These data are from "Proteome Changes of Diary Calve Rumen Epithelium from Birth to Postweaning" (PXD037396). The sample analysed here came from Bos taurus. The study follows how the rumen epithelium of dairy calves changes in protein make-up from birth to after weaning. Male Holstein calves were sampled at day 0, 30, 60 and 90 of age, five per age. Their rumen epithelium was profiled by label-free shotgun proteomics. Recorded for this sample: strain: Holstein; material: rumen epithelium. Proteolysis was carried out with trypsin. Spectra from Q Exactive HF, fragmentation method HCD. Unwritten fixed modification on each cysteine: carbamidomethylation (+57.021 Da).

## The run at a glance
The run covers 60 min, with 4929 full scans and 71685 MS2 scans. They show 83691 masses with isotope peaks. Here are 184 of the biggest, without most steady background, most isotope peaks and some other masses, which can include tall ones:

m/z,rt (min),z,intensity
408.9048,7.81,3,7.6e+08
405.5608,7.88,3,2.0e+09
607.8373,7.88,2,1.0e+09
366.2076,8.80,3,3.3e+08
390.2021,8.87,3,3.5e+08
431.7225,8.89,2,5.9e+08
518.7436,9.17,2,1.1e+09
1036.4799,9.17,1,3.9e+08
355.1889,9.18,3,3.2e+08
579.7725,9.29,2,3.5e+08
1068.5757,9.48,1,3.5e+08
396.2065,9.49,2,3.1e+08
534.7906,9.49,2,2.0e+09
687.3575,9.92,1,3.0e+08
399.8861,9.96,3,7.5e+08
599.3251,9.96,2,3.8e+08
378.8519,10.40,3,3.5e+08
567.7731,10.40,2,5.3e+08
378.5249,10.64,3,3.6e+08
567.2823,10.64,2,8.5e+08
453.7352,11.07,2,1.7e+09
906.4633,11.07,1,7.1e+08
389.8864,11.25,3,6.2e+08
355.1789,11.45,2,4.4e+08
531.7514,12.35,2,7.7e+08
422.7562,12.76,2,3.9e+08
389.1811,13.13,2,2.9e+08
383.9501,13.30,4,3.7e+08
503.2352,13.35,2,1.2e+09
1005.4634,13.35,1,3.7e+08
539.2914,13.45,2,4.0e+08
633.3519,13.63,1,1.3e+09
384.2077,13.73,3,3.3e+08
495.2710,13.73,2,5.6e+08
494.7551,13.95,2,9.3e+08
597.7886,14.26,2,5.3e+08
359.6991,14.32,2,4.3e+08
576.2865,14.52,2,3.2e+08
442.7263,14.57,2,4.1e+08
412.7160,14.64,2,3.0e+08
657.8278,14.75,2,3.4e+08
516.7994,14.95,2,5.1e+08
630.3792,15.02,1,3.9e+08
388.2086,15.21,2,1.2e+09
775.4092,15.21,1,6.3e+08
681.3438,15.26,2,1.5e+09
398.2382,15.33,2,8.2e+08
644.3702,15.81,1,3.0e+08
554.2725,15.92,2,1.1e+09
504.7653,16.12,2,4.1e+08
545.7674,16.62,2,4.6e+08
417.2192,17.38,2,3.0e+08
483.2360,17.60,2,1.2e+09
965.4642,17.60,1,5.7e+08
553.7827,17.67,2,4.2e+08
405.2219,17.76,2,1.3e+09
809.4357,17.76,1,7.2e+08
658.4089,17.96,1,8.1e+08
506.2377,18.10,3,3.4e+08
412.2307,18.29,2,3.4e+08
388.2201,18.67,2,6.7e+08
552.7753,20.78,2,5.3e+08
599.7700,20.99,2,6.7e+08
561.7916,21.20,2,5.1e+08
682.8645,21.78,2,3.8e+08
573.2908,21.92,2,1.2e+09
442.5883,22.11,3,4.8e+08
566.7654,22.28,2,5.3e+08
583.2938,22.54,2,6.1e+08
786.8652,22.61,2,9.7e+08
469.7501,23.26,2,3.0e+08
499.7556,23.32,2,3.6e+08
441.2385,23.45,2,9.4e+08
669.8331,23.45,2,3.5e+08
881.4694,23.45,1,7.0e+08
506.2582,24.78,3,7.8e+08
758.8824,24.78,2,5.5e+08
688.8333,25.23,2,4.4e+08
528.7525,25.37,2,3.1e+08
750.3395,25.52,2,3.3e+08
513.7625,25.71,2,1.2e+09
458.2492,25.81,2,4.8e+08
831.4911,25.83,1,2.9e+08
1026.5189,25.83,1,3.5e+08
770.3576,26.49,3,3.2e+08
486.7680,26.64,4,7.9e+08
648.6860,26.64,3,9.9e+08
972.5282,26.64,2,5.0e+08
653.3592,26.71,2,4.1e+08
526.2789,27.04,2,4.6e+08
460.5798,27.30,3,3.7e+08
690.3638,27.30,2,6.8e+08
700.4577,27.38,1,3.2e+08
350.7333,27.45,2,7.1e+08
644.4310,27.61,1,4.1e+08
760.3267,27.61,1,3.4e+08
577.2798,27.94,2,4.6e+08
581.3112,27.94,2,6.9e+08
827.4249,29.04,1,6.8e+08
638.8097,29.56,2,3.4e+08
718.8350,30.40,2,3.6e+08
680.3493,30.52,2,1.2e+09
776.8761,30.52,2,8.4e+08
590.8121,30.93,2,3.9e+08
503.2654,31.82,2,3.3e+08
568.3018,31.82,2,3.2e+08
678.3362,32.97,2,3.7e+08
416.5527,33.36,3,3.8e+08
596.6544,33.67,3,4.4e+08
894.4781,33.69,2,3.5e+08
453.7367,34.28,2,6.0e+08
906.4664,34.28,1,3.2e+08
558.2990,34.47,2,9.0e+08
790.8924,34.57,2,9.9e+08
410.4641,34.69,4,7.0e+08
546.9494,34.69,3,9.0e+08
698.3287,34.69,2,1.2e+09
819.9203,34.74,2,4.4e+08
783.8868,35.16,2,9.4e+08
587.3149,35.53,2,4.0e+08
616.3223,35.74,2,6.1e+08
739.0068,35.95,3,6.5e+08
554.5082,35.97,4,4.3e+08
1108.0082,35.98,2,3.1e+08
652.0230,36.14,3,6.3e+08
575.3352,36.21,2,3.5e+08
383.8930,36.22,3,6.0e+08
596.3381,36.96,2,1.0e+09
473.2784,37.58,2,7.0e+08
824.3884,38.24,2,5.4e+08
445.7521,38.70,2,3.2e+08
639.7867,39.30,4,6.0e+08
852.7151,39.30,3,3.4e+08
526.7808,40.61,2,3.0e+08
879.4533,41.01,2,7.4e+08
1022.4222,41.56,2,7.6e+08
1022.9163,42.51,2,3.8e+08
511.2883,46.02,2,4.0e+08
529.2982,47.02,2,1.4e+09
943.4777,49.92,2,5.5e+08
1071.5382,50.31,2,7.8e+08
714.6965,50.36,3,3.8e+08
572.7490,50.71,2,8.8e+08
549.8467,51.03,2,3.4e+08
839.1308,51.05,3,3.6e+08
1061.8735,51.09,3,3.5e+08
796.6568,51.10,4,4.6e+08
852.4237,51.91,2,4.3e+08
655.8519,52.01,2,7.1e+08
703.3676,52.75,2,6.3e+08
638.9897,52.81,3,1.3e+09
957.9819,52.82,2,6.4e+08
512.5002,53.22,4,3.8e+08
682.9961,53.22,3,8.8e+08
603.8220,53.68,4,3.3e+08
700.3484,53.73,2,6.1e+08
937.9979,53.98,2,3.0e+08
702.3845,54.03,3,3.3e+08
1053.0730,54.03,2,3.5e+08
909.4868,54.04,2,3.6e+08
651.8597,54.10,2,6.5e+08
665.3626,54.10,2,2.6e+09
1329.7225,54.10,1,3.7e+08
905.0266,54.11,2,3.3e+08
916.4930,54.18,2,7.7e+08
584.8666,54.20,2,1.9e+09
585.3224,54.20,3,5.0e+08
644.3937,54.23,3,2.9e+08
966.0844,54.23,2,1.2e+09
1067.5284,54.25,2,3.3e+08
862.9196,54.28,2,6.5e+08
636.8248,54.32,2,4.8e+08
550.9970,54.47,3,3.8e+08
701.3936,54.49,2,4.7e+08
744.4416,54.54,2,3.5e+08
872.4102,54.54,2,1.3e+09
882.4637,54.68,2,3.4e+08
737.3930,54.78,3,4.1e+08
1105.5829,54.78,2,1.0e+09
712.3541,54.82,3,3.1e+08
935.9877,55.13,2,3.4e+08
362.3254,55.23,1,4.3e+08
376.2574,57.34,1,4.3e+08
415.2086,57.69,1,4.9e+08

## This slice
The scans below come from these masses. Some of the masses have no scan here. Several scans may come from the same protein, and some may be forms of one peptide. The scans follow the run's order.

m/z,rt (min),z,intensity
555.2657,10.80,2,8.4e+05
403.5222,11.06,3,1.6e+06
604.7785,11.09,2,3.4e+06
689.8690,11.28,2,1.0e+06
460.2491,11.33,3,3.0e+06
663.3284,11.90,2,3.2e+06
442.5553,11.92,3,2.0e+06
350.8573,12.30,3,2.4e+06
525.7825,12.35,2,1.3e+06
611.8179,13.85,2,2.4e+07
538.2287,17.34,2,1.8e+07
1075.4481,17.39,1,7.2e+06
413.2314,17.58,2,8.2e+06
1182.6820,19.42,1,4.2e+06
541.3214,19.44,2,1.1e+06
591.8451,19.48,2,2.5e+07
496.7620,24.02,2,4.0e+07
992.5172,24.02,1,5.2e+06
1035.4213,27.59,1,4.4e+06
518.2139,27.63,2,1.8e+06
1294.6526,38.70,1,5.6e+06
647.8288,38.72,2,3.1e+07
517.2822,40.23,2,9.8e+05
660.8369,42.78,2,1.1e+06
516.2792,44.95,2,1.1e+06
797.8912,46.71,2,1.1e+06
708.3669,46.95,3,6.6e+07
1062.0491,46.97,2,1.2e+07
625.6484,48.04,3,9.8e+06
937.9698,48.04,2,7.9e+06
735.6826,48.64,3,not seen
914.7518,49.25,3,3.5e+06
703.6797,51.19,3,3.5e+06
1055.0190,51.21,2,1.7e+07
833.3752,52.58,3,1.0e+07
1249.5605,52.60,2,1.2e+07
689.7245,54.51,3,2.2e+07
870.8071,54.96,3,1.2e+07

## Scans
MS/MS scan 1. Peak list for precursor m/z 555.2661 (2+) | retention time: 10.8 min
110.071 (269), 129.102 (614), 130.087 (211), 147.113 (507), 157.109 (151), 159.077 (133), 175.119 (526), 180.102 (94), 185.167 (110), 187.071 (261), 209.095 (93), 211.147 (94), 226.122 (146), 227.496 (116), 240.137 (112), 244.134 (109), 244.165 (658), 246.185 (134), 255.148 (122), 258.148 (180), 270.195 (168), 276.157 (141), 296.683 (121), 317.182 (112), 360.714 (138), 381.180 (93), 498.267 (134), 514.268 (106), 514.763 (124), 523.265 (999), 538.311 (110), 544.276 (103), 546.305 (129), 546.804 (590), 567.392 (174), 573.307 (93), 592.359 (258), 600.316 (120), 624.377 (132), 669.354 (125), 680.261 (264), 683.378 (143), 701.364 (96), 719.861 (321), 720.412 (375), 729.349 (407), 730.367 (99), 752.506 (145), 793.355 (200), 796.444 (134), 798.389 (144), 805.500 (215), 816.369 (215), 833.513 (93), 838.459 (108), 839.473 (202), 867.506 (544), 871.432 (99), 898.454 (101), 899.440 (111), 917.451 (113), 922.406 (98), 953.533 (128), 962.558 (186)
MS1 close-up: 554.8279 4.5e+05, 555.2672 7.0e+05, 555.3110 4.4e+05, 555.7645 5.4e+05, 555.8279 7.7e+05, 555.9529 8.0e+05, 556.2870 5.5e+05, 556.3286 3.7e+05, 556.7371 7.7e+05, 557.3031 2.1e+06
Suggested sequence: RQDSLESM(+15.99)K, probability 0.90
Source protein: Desmoplakin (DSP, E1BKT9)
Interpreted peaks: 129.102 (y1-H2O+), 130.087 (y1-NH3+), 147.113 (y1+), 317.182 (y3-CH4SO+), 381.180 (y3+), 523.265 (prec-CH4SO++), 600.316 (b5+), 729.349 (b6+), 798.389 (b7-H2O+), 816.369 (b7+)

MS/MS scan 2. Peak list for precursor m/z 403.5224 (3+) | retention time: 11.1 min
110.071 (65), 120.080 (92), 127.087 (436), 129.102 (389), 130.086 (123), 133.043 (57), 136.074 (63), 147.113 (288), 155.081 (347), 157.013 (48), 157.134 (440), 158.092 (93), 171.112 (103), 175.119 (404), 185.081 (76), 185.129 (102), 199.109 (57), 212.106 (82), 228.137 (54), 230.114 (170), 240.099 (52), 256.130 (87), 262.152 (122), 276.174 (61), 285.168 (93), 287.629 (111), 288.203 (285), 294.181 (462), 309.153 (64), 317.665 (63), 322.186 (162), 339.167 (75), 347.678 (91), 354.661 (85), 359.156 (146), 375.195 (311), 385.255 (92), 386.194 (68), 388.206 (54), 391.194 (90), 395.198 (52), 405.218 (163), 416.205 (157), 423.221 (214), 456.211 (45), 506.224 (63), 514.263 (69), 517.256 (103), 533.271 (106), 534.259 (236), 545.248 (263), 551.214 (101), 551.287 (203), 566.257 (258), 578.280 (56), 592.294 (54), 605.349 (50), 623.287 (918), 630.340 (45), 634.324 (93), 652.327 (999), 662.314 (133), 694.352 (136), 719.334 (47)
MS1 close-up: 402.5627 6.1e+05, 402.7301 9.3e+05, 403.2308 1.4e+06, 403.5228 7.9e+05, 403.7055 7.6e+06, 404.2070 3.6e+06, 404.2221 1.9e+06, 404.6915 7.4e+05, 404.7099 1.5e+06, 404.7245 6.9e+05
Suggested sequence: RQMELCESR, probability 0.90
Source protein: Desmoplakin (DSP, E1BKT9)
Interpreted peaks: 133.043 (immonium C(cam)), 158.092 (y1-NH3+), 175.119 (y1+), 262.152 (y2+), 285.168 (b2+), 388.206 (a3+), 391.194 (y3+), 416.205 (b3+), 517.256 (a4+), 545.248 (b4+), 551.214 (y4+)

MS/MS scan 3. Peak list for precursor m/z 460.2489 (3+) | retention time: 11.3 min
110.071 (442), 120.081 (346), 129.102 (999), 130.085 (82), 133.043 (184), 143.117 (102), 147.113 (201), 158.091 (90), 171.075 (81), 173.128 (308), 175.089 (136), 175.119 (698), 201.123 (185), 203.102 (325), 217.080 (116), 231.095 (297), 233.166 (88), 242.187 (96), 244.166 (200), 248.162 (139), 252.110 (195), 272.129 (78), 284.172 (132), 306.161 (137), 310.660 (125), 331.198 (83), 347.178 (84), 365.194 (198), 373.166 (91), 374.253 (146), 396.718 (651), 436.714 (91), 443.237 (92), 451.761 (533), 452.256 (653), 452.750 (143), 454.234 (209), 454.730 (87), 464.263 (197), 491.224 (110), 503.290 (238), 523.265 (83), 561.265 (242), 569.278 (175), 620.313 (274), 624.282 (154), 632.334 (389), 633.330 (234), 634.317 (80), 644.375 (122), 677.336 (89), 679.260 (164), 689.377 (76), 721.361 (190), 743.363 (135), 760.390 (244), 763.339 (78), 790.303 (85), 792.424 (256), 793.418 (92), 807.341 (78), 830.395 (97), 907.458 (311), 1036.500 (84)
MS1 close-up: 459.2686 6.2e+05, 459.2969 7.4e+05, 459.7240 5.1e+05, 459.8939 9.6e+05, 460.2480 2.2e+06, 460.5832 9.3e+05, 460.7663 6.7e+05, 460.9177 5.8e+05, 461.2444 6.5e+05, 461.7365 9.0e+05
Suggested sequence: LKTEFQEEAKR, probability 0.99
Source protein: Desmoplakin (DSP, E1BKT9)
Interpreted peaks: 120.081 (immonium F), 158.091 (y1-NH3+), 175.119 (y1+), 242.187 (b2+), 365.194 (b6-H2O++), 374.253 (y3+), 454.234 (y7++), 503.290 (y4+), 569.278 (y9++), 632.334 (y5+), 633.330 (y10++), 743.363 (y6-NH3+), 760.390 (y6+), 907.458 (y7+), 1036.500 (y8+)

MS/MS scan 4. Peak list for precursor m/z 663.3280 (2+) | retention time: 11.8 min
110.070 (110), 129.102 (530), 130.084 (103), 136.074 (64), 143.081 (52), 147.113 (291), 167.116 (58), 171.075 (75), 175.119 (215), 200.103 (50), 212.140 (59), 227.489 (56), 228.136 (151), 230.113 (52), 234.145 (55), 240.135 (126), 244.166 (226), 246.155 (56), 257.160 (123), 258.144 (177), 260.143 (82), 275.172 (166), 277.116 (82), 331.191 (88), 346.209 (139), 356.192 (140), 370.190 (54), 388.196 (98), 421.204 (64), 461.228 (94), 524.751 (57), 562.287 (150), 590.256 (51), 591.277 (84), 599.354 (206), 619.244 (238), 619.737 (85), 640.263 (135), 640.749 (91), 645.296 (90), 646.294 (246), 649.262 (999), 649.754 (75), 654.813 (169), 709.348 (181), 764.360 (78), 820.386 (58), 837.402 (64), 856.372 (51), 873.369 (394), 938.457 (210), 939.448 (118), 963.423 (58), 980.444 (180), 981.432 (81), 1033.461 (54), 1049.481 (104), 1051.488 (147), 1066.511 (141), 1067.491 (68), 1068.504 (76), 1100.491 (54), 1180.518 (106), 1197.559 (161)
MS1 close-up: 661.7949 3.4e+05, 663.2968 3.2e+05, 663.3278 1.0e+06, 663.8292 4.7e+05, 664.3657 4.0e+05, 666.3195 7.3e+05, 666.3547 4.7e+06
Suggested sequence: KMQTQFTDAQK, probability 0.99
Source protein: Desmoplakin (DSP, E1BKT9)
Interpreted peaks: 129.102 (y1-H2O+), 130.084 (y1-NH3+), 147.113 (y1+), 257.160 (y2-H2O+), 258.144 (y2-NH3+), 260.143 (b2+), 275.172 (y2+), 346.209 (y3+), 370.190 (b3-H2O+), 388.196 (b3+), 461.228 (y4+), 524.751 (y9-H2O++), 562.287 (y5+), 654.813 (prec-NH3++), 709.348 (y6+), 820.386 (y7-NH3+), 837.402 (y7+), 938.457 (y8+), 963.423 (b8-NH3+), 980.444 (b8+), 1033.461 (b9-H2O+), 1049.481 (y9-NH3+), 1051.488 (b9+), 1066.511 (y9+), 1180.518 (y10-NH3+), 1197.559 (y10+)

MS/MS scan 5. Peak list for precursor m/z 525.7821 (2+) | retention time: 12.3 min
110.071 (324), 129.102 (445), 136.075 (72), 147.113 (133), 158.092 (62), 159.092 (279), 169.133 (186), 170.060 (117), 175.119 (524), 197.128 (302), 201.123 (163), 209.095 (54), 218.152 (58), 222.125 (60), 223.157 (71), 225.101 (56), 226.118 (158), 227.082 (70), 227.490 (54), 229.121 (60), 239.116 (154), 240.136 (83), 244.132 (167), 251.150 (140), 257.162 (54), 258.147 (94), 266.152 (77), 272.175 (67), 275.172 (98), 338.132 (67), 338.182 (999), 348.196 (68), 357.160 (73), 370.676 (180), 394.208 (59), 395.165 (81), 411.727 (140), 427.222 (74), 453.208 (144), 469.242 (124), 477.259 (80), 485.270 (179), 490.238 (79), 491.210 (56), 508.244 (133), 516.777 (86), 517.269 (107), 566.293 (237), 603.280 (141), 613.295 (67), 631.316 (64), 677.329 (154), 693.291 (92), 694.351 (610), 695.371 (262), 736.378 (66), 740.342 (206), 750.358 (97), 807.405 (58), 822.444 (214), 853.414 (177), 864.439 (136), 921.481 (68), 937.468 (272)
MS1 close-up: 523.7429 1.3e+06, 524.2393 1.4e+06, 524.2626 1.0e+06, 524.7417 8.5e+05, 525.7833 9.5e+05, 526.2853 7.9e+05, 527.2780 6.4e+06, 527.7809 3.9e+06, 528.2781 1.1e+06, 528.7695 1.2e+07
Suggested sequence: IDKQIDYR, probability 0.99
Source protein: Desmoplakin (DSP, E1BKT9)
Interpreted peaks: 136.075 (immonium Y), 158.092 (y1-NH3+), 175.119 (y1+), 201.123 (a2+), 229.121 (b2+), 257.162 (int. KQ), 338.182 (y2+), 411.727 (y6++), 453.208 (y3+), 469.242 (y7++), 485.270 (b4+), 516.777 (prec-H2O++), 517.269 (prec-NH3++), 566.293 (y4+), 677.329 (y5-NH3+), 694.351 (y5+), 695.371 (b6-H2O+), 822.444 (y6+), 937.468 (y7+)

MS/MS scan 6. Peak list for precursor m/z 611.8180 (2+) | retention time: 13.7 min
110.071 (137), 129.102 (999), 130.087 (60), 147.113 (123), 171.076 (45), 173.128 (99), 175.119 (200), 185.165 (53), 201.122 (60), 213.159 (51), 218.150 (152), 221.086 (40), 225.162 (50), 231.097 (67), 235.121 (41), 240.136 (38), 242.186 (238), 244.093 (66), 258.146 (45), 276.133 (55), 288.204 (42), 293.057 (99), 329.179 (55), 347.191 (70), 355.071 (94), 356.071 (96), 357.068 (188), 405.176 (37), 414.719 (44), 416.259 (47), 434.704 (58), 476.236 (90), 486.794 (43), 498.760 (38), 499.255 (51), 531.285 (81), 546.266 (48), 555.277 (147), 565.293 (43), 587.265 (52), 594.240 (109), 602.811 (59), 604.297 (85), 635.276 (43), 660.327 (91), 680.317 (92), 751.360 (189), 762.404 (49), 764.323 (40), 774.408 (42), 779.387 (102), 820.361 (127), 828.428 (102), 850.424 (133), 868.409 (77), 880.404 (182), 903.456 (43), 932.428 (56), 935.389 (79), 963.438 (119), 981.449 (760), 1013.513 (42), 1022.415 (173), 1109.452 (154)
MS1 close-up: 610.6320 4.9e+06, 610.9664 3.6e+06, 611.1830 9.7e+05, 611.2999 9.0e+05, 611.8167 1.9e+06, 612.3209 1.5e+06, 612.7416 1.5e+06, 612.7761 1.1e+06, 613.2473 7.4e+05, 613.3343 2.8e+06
Against scan 3, this peptide measures about 156.10 Da lighter. Recurring here: that scan's b2+. Moved by the same mass: that scan's y3+ to 218.150 (y2+ here), y4+ to 347.191 (y3+ here), y5+ to 476.236 (y4+ here), y6+ to 604.297 (y5+ here), y7+ to 751.360 (y6+ here).
Suggested sequence: LKTEFQEEAK, probability 0.99
Source protein: Desmoplakin (DSP, E1BKT9)
Interpreted peaks: 129.102 (y1-H2O+), 130.087 (y1-NH3+), 147.113 (y1+), 201.122 (y2-NH3+), 218.150 (y2+), 225.162 (b2-NH3+), 242.186 (b2+), 329.179 (y3-H2O+), 347.191 (y3+), 405.176 (int. EFQ), 476.236 (y4+), 546.266 (y9-H2O++), 555.277 (y9++), 587.265 (y5-NH3+), 602.811 (prec-H2O++), 604.297 (y5+), 751.360 (y6+), 880.404 (y7+), 963.438 (y8-H2O+), 981.449 (y8+)
Probably co-isolated: LSSDCEDQIR, 2+, precursor 611.77. Ions: 175.119 (y1+), 288.204 (y2+), 416.259 (y3+), 531.285 (y4+), 660.327 (y5+), 820.361 (y6+), 935.389 (y7+), 1022.415 (y8+), 1109.452 (y9+)

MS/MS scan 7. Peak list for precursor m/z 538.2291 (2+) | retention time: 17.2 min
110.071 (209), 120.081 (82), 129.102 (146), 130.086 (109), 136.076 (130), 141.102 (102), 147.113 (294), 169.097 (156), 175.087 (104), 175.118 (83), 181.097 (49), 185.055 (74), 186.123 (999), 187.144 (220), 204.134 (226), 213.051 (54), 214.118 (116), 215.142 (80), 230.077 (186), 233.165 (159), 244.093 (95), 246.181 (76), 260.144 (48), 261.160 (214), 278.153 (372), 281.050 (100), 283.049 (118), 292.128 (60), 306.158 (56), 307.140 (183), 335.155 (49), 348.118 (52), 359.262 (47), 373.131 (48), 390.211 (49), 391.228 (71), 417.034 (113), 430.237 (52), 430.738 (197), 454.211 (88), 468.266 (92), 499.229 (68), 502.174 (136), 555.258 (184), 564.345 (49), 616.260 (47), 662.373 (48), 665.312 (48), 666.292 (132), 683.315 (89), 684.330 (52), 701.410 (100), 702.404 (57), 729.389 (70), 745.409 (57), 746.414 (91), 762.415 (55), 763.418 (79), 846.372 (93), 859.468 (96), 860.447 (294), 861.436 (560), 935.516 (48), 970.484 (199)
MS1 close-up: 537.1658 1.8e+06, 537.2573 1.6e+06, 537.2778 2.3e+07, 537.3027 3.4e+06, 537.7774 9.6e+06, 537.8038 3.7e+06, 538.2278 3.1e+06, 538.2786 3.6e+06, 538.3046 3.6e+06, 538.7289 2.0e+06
Suggested sequence: DNYQTFCK, probability 0.99
Source protein: Desmoplakin (DSP, E1BKT9)
Interpreted peaks: 120.081 (immonium F), 129.102 (y1-H2O+), 130.086 (y1-NH3+), 136.076 (immonium Y), 147.113 (y1+), 213.051 (b2-NH3+), 230.077 (b2+), 307.140 (y2+), 454.211 (y3+), 555.258 (y4+), 665.312 (y5-H2O+), 666.292 (y5-NH3+), 683.315 (y5+), 846.372 (y6+)

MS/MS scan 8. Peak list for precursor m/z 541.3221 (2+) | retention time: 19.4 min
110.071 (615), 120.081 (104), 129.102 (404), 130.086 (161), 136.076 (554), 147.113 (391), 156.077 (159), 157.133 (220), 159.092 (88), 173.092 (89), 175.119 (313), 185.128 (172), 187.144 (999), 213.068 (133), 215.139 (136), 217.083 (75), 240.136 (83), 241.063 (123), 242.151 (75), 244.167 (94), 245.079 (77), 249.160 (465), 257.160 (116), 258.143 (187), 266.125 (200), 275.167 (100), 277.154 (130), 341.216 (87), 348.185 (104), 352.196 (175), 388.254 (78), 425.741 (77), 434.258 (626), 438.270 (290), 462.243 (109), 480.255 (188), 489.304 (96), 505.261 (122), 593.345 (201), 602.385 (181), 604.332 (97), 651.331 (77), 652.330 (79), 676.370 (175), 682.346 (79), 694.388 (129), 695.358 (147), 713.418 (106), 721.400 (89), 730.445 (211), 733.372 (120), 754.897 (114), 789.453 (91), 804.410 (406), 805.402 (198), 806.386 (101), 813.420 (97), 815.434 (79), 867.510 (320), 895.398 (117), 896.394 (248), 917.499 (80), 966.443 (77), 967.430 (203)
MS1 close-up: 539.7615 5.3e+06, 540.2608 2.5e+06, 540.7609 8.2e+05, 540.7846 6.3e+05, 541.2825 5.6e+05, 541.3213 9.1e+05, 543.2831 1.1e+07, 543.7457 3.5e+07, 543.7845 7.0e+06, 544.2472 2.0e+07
Suggested sequence: TIHQLTLQK, probability 0.99
Source protein: Desmoplakin (DSP, E1BKT9)
Interpreted peaks: 110.071 (immonium H), 129.102 (y1-H2O+), 130.086 (y1-NH3+), 147.113 (y1+), 187.144 (a2+), 215.139 (b2+), 242.151 (int. QL), 257.160 (y2-H2O+), 258.143 (y2-NH3+), 266.125 (int. HQ), 275.167 (y2+), 352.196 (b3+), 388.254 (y3+), 425.741 (y7-NH3++), 434.258 (y7++), 462.243 (b4-H2O+), 480.255 (b4+), 489.304 (y4+), 593.345 (b5+), 602.385 (y5+), 676.370 (b6-H2O+), 694.388 (b6+), 713.418 (y6-NH3+), 730.445 (y6+), 789.453 (b7-H2O+), 867.510 (y7+)

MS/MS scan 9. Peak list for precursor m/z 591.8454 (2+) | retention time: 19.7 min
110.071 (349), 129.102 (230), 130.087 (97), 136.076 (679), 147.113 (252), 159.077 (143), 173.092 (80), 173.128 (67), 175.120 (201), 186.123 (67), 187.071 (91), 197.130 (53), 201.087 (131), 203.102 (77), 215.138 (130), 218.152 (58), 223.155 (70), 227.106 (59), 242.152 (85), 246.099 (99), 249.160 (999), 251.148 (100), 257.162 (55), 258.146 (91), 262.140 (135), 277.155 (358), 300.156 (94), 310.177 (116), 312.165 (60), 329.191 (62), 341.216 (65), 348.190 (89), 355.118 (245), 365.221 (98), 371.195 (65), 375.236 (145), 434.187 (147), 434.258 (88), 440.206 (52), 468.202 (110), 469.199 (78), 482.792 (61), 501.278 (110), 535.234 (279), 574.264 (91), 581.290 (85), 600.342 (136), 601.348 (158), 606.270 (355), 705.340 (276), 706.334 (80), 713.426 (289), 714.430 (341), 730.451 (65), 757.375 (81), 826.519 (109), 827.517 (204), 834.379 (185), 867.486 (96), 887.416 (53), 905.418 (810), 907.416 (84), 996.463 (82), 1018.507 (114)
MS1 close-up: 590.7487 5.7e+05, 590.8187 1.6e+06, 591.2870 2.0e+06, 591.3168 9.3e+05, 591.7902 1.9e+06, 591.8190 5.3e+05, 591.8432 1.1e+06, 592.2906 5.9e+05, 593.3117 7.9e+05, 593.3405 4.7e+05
Compared with scan 8, the neutral mass is about 101.05 Da heavier. Recurring here: that scan's y1+, y6+ and y7++.
Suggested sequence: TTIHQLTLQK, probability 0.90
Source protein: Desmoplakin (DSP, E1BKT9)
Interpreted peaks: 110.071 (immonium H), 129.102 (y1-H2O+), 130.087 (y1-NH3+), 147.113 (y1+), 203.102 (b2+), 257.162 (y2-H2O+), 258.146 (y2-NH3+), 434.258 (y7++), 713.426 (y6-NH3+), 730.451 (y6+)
Probably co-isolated: YLAEVATGDDK, 2+, precursor 591.29. Ions: 262.140 (y2+), 277.155 (b2+), 348.190 (b3+), 434.187 (y4+), 535.234 (y5+), 606.270 (y6+), 705.340 (y7+), 834.379 (y8+), 905.418 (y9+), 1018.507 (y10+)

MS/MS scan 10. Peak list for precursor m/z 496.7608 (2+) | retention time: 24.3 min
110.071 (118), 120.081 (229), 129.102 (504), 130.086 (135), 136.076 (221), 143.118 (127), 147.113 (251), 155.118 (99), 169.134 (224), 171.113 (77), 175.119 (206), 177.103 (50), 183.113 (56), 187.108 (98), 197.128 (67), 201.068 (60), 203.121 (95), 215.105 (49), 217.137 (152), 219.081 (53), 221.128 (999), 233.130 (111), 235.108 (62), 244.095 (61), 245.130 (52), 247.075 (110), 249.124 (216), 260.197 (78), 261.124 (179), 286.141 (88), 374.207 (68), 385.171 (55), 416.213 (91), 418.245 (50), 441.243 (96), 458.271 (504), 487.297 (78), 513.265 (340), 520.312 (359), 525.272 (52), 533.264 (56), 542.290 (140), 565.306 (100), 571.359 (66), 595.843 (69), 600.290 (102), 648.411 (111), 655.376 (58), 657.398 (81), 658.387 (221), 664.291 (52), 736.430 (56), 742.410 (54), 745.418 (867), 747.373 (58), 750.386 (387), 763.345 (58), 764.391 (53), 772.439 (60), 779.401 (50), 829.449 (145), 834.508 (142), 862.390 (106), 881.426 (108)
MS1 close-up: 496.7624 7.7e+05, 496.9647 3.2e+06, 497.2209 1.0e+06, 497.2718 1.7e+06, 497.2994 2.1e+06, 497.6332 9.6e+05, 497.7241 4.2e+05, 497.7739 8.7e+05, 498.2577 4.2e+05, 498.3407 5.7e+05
Suggested sequence: YGDGIQLAR, probability 0.90
Source protein: Desmoplakin (DSP, E1BKT9)
Interpreted peaks: 136.076 (immonium Y), 175.119 (y1+), 487.297 (y4+), 657.398 (y6+), 747.373 (b7+), 772.439 (y7+), 829.449 (y8+)

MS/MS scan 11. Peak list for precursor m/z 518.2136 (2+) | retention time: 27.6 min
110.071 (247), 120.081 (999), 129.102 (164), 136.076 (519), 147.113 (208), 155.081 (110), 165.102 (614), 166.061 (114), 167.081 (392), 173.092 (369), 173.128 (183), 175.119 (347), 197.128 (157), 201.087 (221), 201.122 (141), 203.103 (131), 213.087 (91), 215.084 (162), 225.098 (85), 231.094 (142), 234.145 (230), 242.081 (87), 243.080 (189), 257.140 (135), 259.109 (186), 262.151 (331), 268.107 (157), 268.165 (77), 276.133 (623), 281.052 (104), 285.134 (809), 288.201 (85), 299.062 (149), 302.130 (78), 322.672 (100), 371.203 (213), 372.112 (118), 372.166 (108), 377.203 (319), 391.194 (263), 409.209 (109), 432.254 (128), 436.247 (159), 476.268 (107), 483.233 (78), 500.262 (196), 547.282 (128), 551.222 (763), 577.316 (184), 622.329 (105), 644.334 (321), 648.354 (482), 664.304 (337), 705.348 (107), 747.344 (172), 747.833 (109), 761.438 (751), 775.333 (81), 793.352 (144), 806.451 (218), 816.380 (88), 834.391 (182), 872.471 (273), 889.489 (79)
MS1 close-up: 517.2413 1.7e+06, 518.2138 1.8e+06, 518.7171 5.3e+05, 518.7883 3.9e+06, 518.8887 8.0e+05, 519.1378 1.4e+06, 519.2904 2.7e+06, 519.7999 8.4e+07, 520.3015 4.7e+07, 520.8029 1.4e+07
Relative to scan 2, this peptide measures about 173.13 Da lighter. Recurring here: scan 2's y1+, y2+, y3+ and y4+. Moved by the same mass: scan 2's b3+ to 243.080 (b2+ here).
Suggested sequence: (-17.03)-QMELCESR, probability 0.99
Source protein: Desmoplakin (DSP, E1BKT9)
Interpreted peaks: 175.119 (y1+), 215.084 (a2+), 243.080 (b2+), 262.151 (y2+), 391.194 (y3+), 551.222 (y4+), 664.304 (y5+), 775.333 (y6-H2O+), 793.352 (y6+)

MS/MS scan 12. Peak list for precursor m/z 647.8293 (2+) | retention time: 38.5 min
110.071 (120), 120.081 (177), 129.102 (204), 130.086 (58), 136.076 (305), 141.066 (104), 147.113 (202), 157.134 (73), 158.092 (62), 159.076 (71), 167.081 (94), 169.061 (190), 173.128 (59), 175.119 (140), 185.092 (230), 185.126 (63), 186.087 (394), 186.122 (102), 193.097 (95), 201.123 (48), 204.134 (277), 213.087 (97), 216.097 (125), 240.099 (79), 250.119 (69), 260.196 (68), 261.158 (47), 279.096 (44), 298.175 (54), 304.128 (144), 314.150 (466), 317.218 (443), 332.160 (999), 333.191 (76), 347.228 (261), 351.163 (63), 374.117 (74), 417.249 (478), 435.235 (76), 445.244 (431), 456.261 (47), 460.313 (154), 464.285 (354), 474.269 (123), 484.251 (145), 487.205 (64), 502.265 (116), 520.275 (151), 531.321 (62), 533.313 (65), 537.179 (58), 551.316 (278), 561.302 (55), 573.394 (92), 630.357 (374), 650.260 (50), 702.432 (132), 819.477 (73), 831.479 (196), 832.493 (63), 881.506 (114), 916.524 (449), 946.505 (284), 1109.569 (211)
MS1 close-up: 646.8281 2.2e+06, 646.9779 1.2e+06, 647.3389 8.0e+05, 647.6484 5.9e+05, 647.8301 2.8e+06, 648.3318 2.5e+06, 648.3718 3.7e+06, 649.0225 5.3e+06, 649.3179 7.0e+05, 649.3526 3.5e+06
Suggested sequence: ANYDEEIISLK, probability 0.99
Source protein: Desmoplakin (DSP, E1BKT9)
Interpreted peaks: 129.102 (y1-H2O+), 130.086 (y1-NH3+), 136.076 (immonium Y), 147.113 (y1+), 158.092 (a2+), 169.061 (b2-NH3+), 186.087 (b2+), 260.196 (y2+), 347.228 (y3+), 374.117 (int. DEE), 460.313 (y4+), 487.205 (int. DEEI), 537.179 (int. YDEE), 573.394 (y5+), 702.432 (y6+), 831.479 (y7+), 946.505 (y8+), 1109.569 (y9+)

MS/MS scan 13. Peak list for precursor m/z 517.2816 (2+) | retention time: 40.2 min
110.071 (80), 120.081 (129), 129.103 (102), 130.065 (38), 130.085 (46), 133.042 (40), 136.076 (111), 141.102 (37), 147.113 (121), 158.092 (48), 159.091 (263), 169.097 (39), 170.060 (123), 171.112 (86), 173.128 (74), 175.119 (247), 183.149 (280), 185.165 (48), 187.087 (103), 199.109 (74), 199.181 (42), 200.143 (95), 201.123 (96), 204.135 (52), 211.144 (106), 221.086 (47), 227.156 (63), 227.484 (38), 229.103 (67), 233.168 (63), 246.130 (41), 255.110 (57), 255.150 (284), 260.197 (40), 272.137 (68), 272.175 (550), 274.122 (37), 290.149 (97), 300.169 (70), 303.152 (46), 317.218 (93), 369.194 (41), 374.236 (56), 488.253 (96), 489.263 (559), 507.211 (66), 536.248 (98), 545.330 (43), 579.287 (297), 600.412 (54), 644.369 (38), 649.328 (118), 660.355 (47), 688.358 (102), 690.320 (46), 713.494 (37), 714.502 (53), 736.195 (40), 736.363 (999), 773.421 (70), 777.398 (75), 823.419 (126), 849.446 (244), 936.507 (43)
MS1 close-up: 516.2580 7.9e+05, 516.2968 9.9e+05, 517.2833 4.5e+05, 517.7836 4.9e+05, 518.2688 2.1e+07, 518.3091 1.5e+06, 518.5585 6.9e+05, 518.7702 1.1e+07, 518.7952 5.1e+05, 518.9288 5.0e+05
Suggested sequence: PLYDLDLGK, probability 0.90
Source protein: Desmoplakin (DSP, E1BKT9)
Interpreted peaks: 129.103 (y1-H2O+), 130.085 (y1-NH3+), 136.076 (immonium Y), 147.113 (y1+), 183.149 (a2+), 204.135 (y2+), 211.144 (b2+), 317.218 (y3+), 545.330 (y5+), 660.355 (y6+), 823.419 (y7+), 936.507 (y8+)

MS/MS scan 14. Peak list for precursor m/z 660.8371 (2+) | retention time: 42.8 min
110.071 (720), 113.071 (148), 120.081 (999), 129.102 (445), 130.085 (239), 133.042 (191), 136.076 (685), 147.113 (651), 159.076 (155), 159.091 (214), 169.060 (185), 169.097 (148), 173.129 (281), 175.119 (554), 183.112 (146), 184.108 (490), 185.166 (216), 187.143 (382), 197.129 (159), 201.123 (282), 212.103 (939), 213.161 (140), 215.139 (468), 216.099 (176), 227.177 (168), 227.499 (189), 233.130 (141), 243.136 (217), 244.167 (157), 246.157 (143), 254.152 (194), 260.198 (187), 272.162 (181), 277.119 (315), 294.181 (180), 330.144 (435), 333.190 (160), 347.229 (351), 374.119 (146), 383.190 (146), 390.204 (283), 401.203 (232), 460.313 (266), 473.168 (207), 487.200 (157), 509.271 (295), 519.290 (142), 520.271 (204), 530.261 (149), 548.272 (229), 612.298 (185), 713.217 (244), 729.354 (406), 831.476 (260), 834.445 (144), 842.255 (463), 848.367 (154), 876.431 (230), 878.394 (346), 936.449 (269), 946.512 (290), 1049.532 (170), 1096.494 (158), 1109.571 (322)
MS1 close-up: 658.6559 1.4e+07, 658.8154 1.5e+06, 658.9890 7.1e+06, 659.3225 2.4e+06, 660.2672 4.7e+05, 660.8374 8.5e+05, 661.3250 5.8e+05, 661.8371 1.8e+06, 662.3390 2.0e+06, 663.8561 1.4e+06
Compared with scan 12, this peptide measures about 26.02 Da heavier. Recurring here: that scan's y1+, y2+, y3+, y4+, y7+, y8+ and y9+. Shifted by that mass: scan 12's b2+ to 212.103.
Suggested sequence: (+26.02)-ANYDEEIISLK, probability 0.80
Source protein: Desmoplakin (DSP, E1BKT9), if the peptide is right
Interpreted peaks: 129.102 (y1-H2O+), 130.085 (y1-NH3+), 136.076 (immonium Y), 147.113 (y1+), 184.108 (a2+), 212.103 (b2+), 260.198 (y2+), 347.229 (y3+), 374.119 (int. DEE), 460.313 (y4+), 473.168 (b4-NH3+), 487.200 (int. DEEI), 831.476 (y7+), 946.512 (y8+), 1109.571 (y9+)

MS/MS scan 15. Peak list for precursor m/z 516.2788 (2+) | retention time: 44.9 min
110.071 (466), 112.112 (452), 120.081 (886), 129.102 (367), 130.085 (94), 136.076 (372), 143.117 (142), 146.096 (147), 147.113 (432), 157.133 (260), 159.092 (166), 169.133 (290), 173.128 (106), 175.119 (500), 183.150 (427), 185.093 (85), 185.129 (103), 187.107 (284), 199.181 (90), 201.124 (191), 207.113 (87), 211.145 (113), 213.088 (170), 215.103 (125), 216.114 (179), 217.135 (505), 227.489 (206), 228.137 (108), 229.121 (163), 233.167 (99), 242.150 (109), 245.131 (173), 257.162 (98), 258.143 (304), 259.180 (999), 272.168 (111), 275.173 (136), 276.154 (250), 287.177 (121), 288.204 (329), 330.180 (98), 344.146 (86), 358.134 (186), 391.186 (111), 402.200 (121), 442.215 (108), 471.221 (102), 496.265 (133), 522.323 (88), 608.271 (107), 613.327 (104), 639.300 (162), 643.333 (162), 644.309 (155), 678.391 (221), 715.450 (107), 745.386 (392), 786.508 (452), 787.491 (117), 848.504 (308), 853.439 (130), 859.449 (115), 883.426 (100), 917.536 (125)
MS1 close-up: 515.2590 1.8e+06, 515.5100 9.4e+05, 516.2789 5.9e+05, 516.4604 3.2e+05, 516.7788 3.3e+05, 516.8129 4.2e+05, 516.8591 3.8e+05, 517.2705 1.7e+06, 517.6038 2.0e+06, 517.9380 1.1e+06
Suggested sequence: (+26.02)-FLDQNLQK, probability 0.85
Source protein: Desmoplakin (DSP, E1BKT9)
Interpreted peaks: 120.081 (immonium F), 129.102 (y1-H2O+), 130.085 (y1-NH3+), 146.096 (a1+), 147.113 (y1+), 257.162 (y2-H2O+), 258.143 (y2-NH3+), 259.180 (a2+), 275.173 (y2+), 287.177 (b2+), 358.134 (int. DQN), 402.200 (b3+), 471.221 (int. LDQN), 613.327 (y5-NH3+), 644.309 (b5+), 745.386 (y6+)

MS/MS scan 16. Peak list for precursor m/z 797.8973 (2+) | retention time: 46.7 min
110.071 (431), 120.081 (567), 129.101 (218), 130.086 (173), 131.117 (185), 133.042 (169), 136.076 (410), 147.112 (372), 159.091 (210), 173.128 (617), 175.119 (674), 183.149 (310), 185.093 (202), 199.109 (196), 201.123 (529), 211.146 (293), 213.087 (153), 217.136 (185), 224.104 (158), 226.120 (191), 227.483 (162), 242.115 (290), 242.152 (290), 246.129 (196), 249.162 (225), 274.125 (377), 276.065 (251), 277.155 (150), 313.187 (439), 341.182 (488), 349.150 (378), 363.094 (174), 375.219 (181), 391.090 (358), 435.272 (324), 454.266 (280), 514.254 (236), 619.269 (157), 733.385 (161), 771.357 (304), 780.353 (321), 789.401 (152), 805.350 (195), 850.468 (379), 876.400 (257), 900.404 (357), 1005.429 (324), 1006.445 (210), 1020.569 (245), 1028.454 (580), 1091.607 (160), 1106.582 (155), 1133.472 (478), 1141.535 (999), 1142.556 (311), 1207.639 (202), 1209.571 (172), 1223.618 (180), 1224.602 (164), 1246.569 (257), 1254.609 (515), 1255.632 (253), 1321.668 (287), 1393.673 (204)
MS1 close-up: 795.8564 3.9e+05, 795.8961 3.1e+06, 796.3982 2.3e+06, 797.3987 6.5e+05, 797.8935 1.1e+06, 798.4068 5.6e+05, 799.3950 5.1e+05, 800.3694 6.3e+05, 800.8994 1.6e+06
Suggested sequence: PSGVILQEAADMHAR, probability 0.99
Source protein: Desmoplakin (DSP, E1BKT9)
Interpreted peaks: 110.071 (immonium H), 175.119 (y1+), 185.093 (b2+), 224.104 (b3-H2O+), 242.115 (b3+), 313.187 (a4+), 341.182 (b4+), 454.266 (b5+), 514.254 (y4+), 771.357 (y7+), 789.401 (prec-NH3++), 900.404 (y8+), 1028.454 (y9+), 1141.535 (y10+), 1254.609 (y11+), 1393.673 (y13-NH3+)

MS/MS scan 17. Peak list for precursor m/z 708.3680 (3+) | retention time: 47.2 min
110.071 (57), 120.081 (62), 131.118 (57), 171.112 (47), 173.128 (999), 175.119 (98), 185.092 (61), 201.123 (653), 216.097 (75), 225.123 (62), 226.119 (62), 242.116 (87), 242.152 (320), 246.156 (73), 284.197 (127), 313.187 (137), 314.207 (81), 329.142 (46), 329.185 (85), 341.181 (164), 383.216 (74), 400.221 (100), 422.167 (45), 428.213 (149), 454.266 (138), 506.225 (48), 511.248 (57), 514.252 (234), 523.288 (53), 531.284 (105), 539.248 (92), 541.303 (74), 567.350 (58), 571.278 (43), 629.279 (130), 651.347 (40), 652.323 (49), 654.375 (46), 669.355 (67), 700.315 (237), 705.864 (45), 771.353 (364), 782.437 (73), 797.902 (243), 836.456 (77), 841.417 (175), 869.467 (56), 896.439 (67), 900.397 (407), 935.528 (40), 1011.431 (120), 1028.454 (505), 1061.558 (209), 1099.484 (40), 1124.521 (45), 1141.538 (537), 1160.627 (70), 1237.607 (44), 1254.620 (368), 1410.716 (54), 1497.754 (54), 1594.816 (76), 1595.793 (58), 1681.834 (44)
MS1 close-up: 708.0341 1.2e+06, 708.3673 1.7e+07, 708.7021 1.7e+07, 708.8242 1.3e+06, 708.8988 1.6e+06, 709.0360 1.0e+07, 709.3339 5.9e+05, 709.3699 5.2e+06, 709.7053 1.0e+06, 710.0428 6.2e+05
Relative to scan 16, this peptide measures about 528.30 Da heavier. Shared peaks include scan 16's y1+, y4+, y7+, y8+, y9+, y10+ and y11+. Moved by the same mass: scan 16's b4+ to 869.467 (b9+ here).
Suggested sequence: TVIQSPSGVILQEAADMHAR, probability 0.99
Source protein: Desmoplakin (DSP, E1BKT9)
Interpreted peaks: 110.071 (immonium H), 173.128 (a2+), 175.119 (y1+), 185.092 (int. SP), 201.123 (b2+), 216.097 (int. QS), 242.152 (int. IQ), 246.156 (y2+), 314.207 (b3+), 341.181 (int. PSGV), 383.216 (y3+), 454.266 (int. PSGVI), 506.225 (y9-NH3++), 514.252 (y4+), 567.350 (int. PSGVIL), 571.278 (y10++), 629.279 (y5+), 700.315 (y6+), 705.864 (y13++), 771.353 (y7+), 797.902 (y15++), 841.417 (y16++), 869.467 (b9+), 896.439 (y17-H2O++), 900.397 (y8+), 1011.431 (y9-NH3+), 1028.454 (y9+), 1124.521 (y10-NH3+), 1141.538 (y10+), 1237.607 (y11-NH3+), 1254.620 (y11+), 1410.716 (y13+), 1497.754 (y14+), 1594.816 (y15+), 1681.834 (y16+)

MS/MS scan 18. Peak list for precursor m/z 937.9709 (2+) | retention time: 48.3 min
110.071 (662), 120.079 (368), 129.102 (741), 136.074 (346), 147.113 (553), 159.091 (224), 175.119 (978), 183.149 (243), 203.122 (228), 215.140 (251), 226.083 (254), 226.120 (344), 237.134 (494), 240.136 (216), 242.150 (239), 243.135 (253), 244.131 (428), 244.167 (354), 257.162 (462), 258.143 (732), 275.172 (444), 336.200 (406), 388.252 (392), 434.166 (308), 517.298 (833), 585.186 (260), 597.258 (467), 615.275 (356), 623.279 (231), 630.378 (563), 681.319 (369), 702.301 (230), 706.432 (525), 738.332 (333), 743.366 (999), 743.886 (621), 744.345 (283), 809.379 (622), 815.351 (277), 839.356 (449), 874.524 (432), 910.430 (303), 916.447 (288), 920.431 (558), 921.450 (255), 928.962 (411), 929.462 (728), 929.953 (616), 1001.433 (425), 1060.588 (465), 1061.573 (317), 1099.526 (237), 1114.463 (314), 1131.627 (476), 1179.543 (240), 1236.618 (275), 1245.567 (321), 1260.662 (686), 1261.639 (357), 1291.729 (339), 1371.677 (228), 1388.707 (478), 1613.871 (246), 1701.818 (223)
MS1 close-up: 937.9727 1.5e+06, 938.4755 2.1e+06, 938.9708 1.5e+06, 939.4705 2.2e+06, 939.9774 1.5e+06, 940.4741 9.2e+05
Suggested sequence: ENDKQEAWMLIELQK, probability 0.99
Source protein: Desmoplakin (DSP, E1BKT9)
Interpreted peaks: 129.102 (y1-H2O+), 147.113 (y1+), 159.091 (immonium W), 226.083 (b2-H2O+), 257.162 (y2-H2O+), 258.143 (y2-NH3+), 275.172 (y2+), 388.252 (y3+), 517.298 (y4+), 597.258 (b5-H2O+), 615.275 (b5+), 623.279 (b10++), 630.378 (y5+), 744.345 (b12++), 815.351 (b7+), 928.962 (prec-H2O++), 929.462 (prec-NH3++), 1001.433 (b8+), 1060.588 (y8+), 1114.463 (b9-H2O+), 1131.627 (y9+), 1245.567 (b10+), 1260.662 (y10+), 1371.677 (y11-NH3+), 1388.707 (y11+)

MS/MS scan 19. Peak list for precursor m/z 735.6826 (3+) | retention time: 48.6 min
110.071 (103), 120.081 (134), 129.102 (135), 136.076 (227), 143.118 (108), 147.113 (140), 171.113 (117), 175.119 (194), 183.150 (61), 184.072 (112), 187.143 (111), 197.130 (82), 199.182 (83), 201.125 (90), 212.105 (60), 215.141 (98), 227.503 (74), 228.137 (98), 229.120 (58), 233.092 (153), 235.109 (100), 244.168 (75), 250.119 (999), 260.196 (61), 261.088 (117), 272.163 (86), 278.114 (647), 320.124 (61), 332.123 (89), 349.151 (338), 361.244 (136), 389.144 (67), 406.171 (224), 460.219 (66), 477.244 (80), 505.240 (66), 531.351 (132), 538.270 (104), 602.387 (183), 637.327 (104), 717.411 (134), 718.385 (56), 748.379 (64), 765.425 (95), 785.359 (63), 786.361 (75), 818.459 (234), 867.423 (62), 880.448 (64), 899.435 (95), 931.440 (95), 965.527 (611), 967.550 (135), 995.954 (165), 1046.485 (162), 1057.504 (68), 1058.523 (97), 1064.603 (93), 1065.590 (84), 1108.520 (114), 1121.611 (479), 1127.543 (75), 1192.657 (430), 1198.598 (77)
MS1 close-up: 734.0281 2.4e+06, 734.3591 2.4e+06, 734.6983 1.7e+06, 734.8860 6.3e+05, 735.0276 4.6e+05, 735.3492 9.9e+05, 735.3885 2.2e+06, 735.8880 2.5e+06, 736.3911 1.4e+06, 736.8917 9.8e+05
Suggested sequence: LTEEETVCLDLDKVEAYR with a sodium ion in place of a proton (+21.982 Da); the site is not settled, probability 0.40
Source protein: Desmoplakin (DSP, E1BKT9), if the peptide is right
Interpreted peaks: 136.076 (immonium Y), 175.119 (y1+), 187.143 (a2+), 197.130 (b2-H2O+), 215.141 (b2+), 538.270 (y4+), 637.327 (y5+), 765.425 (y6+), 880.448 (y7+), 931.440 (y15++), 995.954 (y16++), 1046.485 (y17++)

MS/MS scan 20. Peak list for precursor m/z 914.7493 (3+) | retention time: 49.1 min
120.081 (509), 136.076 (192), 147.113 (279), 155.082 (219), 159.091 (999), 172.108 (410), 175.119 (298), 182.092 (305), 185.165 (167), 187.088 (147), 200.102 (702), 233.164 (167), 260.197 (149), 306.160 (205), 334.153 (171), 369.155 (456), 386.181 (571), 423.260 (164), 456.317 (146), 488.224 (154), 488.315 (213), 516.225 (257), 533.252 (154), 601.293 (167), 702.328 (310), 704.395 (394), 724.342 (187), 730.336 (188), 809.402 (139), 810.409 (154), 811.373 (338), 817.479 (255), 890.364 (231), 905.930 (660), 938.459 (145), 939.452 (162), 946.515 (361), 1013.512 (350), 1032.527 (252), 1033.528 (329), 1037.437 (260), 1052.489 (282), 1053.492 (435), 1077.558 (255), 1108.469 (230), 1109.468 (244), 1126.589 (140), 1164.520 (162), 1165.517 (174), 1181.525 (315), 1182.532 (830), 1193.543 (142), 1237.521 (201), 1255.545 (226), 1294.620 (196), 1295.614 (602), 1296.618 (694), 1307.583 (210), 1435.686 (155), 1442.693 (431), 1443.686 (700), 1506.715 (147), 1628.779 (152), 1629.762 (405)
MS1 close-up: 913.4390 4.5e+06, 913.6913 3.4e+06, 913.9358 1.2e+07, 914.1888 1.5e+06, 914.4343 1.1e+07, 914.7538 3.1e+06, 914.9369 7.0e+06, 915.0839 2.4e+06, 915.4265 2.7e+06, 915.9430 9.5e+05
Suggested sequence: SRELDECFAQAN(+0.98)DQMEITDSLIR, probability 0.80 / SRELDECFAQANDQ(+0.98)MEITDSLIR, probability 0.10 / SRELDECFAQ(+0.98)ANDQMEITDSLIR, probability 0.05
These differ only in where the modification sits.
Source protein: Desmoplakin (DSP, E1BKT9)
Interpreted peaks (best match): 120.081 (immonium F), 175.119 (y1+), 488.315 (y4+), 601.293 (b5+), 704.395 (y6+), 730.336 (b6+), 817.479 (y7+), 890.364 (b7+), 946.515 (y8+), 1037.437 (b8+), 1077.558 (y9+), 1108.469 (b9+), 1109.468 (b9+ isotope), 1307.583 (b11+), 1435.686 (y12+), 1506.715 (y13+)

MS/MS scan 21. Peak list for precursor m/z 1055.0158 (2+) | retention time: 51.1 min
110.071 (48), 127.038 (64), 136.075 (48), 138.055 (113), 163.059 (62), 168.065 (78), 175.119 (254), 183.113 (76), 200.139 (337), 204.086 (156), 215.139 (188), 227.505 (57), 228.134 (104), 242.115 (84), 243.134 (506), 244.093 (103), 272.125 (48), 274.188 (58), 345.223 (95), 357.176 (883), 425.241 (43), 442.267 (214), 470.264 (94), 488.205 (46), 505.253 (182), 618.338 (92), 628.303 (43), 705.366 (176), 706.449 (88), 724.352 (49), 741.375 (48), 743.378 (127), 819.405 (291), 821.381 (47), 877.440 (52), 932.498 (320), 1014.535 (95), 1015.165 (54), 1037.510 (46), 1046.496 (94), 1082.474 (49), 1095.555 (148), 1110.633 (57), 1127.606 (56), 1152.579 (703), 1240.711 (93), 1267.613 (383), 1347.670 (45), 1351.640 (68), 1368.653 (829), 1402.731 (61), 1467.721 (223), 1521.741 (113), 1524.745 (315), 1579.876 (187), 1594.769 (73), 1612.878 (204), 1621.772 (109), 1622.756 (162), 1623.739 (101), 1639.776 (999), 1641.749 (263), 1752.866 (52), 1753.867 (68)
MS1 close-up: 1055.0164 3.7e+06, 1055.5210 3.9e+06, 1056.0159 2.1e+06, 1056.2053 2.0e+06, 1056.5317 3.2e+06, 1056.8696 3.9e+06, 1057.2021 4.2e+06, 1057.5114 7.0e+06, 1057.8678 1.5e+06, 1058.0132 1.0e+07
Suggested sequence: LENIN(+0.98)GVTDGYLNSLCAVR, probability 0.99
Source protein: Desmoplakin (DSP, E1BKT9)
Interpreted peaks: 136.075 (immonium Y), 175.119 (y1+), 200.139 (int. NI-CO), 215.139 (a2+), 228.134 (int. NI), 243.134 (b2+), 244.093 (int. EN), 272.125 (int. N(+0.98)GV), 274.188 (y2+), 345.223 (y3+), 357.176 (b3+), 442.267 (a4+), 470.264 (b4+), 505.253 (y4+), 618.338 (y5+), 705.366 (y6+), 724.352 (b7-NH3+), 741.375 (b7+), 819.405 (y7+), 932.498 (y8+), 1046.496 (prec-NH3++), 1095.555 (y9+), 1152.579 (y10+), 1267.613 (y11+), 1351.640 (y12-NH3+), 1368.653 (y12+), 1467.721 (y13+), 1524.745 (y14+), 1621.772 (y15-H2O+), 1622.756 (y15-NH3+), 1639.776 (y15+), 1752.866 (y16+), 1753.867 (y16+ isotope)

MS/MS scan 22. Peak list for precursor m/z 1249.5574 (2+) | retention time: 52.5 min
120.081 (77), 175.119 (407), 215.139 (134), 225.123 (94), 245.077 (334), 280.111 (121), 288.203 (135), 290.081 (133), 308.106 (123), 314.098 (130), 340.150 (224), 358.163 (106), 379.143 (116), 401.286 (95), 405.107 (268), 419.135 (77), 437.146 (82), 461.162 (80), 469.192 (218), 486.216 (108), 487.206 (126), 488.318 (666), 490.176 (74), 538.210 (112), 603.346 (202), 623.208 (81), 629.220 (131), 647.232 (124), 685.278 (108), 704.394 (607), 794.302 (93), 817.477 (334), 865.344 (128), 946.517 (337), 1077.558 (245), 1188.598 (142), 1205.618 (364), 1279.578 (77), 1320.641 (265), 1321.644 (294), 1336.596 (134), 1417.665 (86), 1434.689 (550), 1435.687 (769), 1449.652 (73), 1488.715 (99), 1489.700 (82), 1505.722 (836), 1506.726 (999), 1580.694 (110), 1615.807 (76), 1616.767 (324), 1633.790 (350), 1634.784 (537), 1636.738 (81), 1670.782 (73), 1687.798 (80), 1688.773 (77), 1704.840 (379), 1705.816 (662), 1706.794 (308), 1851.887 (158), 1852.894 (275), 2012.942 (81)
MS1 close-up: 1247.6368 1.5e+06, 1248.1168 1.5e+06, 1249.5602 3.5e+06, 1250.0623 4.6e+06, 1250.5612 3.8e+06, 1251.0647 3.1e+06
Suggested sequence: ELDECFAQANDQMEITDSLIR, probability 0.99
Source protein: Desmoplakin (DSP, E1BKT9)
Interpreted peaks: 120.081 (immonium F), 175.119 (y1+), 215.139 (a2+), 225.123 (b2-H2O+), 245.077 (int. DE), 280.111 (int. CF-CO), 288.203 (y2+), 290.081 (int. EC), 308.106 (int. CF), 340.150 (b3-H2O+), 358.163 (b3+), 379.143 (int. CFA), 401.286 (y3+), 405.107 (int. DEC), 419.135 (int. ECF-H2O), 437.146 (int. ECF), 469.192 (b4-H2O+), 487.206 (b4+), 488.318 (y4+), 603.346 (y5+), 629.220 (b5-H2O+), 647.232 (b5+), 704.394 (y6+), 794.302 (b6+), 817.477 (y7+), 865.344 (b7+), 946.517 (y8+), 1077.558 (y9+), 1188.598 (y10-NH3+), 1205.618 (y10+), 1320.641 (y11+), 1321.644 (y11+ isotope), 1417.665 (y12-NH3+), 1434.689 (y12+), 1435.687 (y12+ isotope), 1488.715 (y13-NH3+), 1505.722 (y13+), 1506.726 (y13+ isotope), 1616.767 (y14-NH3+), 1633.790 (y14+), 1634.784 (y14+ isotope), 1687.798 (y15-NH3+), 1704.840 (y15+), 1851.887 (y16+), 1852.894 (y16+ isotope)

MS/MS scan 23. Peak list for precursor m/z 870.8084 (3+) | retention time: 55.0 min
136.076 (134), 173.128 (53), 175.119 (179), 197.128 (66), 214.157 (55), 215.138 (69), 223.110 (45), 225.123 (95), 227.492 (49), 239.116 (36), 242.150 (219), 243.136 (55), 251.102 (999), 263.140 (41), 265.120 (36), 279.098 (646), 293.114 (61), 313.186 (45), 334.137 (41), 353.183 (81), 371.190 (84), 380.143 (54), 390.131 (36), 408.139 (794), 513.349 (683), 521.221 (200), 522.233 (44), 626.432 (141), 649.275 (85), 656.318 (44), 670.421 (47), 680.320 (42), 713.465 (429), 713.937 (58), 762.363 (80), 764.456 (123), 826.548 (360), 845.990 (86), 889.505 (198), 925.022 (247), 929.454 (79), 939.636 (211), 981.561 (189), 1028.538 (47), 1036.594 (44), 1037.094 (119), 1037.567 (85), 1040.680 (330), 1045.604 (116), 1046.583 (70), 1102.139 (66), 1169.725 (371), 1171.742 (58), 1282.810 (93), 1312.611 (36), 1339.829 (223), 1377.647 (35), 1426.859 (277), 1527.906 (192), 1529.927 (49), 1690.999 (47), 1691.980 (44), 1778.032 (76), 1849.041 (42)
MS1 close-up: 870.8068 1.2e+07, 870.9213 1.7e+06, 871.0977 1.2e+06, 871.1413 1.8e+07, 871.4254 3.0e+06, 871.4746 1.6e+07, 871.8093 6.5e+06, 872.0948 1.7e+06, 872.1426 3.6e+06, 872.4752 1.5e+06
Suggested sequence: DYELQLASYTSGLETLLSIPIKR, probability 0.99
Source protein: Desmoplakin (DSP, E1BKT9)
Interpreted peaks: 136.076 (immonium Y), 175.119 (y1+), 197.128 (int. TL-H2O), 215.138 (int. TL), 242.150 (int. LQ), 251.102 (a2+), 265.120 (int. YT), 279.098 (b2+), 293.114 (int. YE), 313.186 (int. QLA), 353.183 (int. ELQ-H2O), 371.190 (int. ELQ), 380.143 (a3+), 390.131 (b3-H2O+), 408.139 (b3+), 513.349 (y4+), 521.221 (b4+), 626.432 (y5+), 649.275 (b5+), 670.421 (y12++), 713.465 (y6+), 713.937 (y13++), 762.363 (b6+), 764.456 (y14++), 826.548 (y7+), 845.990 (y15++), 889.505 (y16++), 925.022 (y17++), 939.636 (y8+), 981.561 (y18++), 1036.594 (y19-H2O++), 1037.094 (y19-NH3++), 1040.680 (y9+), 1045.604 (y19++), 1102.139 (y20++), 1169.725 (y10+), 1282.810 (y11+), 1339.829 (y12+), 1426.859 (y13+), 1527.906 (y14+), 1849.041 (y17+)

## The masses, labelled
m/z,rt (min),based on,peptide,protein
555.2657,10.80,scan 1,RQDSLESM(+15.99)K,DSP
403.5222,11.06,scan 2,RQMELCESR,DSP
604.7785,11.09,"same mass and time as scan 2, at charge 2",RQMELCESR,DSP
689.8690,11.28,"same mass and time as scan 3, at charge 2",LKTEFQEEAKR,DSP
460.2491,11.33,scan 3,LKTEFQEEAKR,DSP
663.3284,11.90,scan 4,KMQTQFTDAQK,DSP
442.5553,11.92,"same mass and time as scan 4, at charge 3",KMQTQFTDAQK,DSP
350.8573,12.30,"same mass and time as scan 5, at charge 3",IDKQIDYR,DSP
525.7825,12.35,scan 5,IDKQIDYR,DSP
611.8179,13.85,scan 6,LKTEFQEEAK,DSP
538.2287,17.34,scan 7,DNYQTFCK,DSP
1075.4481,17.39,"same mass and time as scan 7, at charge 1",DNYQTFCK,DSP
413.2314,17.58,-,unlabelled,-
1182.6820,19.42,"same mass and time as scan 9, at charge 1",TTIHQLTLQK,DSP
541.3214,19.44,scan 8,TIHQLTLQK,DSP
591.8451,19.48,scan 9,TTIHQLTLQK,DSP
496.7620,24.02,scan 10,YGDGIQLAR,DSP
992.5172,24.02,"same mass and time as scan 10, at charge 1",YGDGIQLAR,DSP
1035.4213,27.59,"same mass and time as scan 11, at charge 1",(-17.03)-QMELCESR,DSP
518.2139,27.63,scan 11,(-17.03)-QMELCESR,DSP
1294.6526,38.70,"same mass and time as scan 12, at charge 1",ANYDEEIISLK,DSP
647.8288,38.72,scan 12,ANYDEEIISLK,DSP
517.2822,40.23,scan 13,PLYDLDLGK,DSP
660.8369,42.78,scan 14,(+26.02)-ANYDEEIISLK (uncertain),"DSP, if the peptide is right"
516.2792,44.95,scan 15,(+26.02)-FLDQNLQK,DSP
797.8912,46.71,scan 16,PSGVILQEAADMHAR,DSP
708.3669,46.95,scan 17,TVIQSPSGVILQEAADMHAR,DSP
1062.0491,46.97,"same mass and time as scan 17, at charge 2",TVIQSPSGVILQEAADMHAR,DSP
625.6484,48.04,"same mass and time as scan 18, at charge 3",ENDKQEAWMLIELQK,DSP
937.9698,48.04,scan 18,ENDKQEAWMLIELQK,DSP
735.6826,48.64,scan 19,"LTEEETVCLDLDKVEAYR and a sodium ion in place of a proton (+21.982 Da), position not fixed by the fragments (only a guess)","DSP, if the peptide is right"
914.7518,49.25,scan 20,SRELDECFAQAN(+0.98)DQMEITDSLIR (site uncertain),DSP
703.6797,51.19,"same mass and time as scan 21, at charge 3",LENIN(+0.98)GVTDGYLNSLCAVR,DSP
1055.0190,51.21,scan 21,LENIN(+0.98)GVTDGYLNSLCAVR,DSP
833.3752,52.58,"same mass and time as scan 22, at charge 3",ELDECFAQANDQMEITDSLIR,DSP
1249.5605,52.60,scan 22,ELDECFAQANDQMEITDSLIR,DSP
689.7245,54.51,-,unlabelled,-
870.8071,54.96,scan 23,DYELQLASYTSGLETLLSIPIKR,DSP

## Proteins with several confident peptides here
- Scans 1, 2, 3, 4, 5, 6, 7, 8, 9, 10, 11, 12, 13, 15, 16, 17, 18, 20, 21, 22 and 23: 21 peptides of Desmoplakin (DSP, E1BKT9). These scans cover residues 105-136, 617-627, 670-684, 687-695, 763-781, 857-865, 880-887, 903-910, 918-926, 970-1012, 1067-1074, 1340-1350, 1363-1373 and 1385-1394 of its 2889 residues. Scans 14 and 19 may belong here too.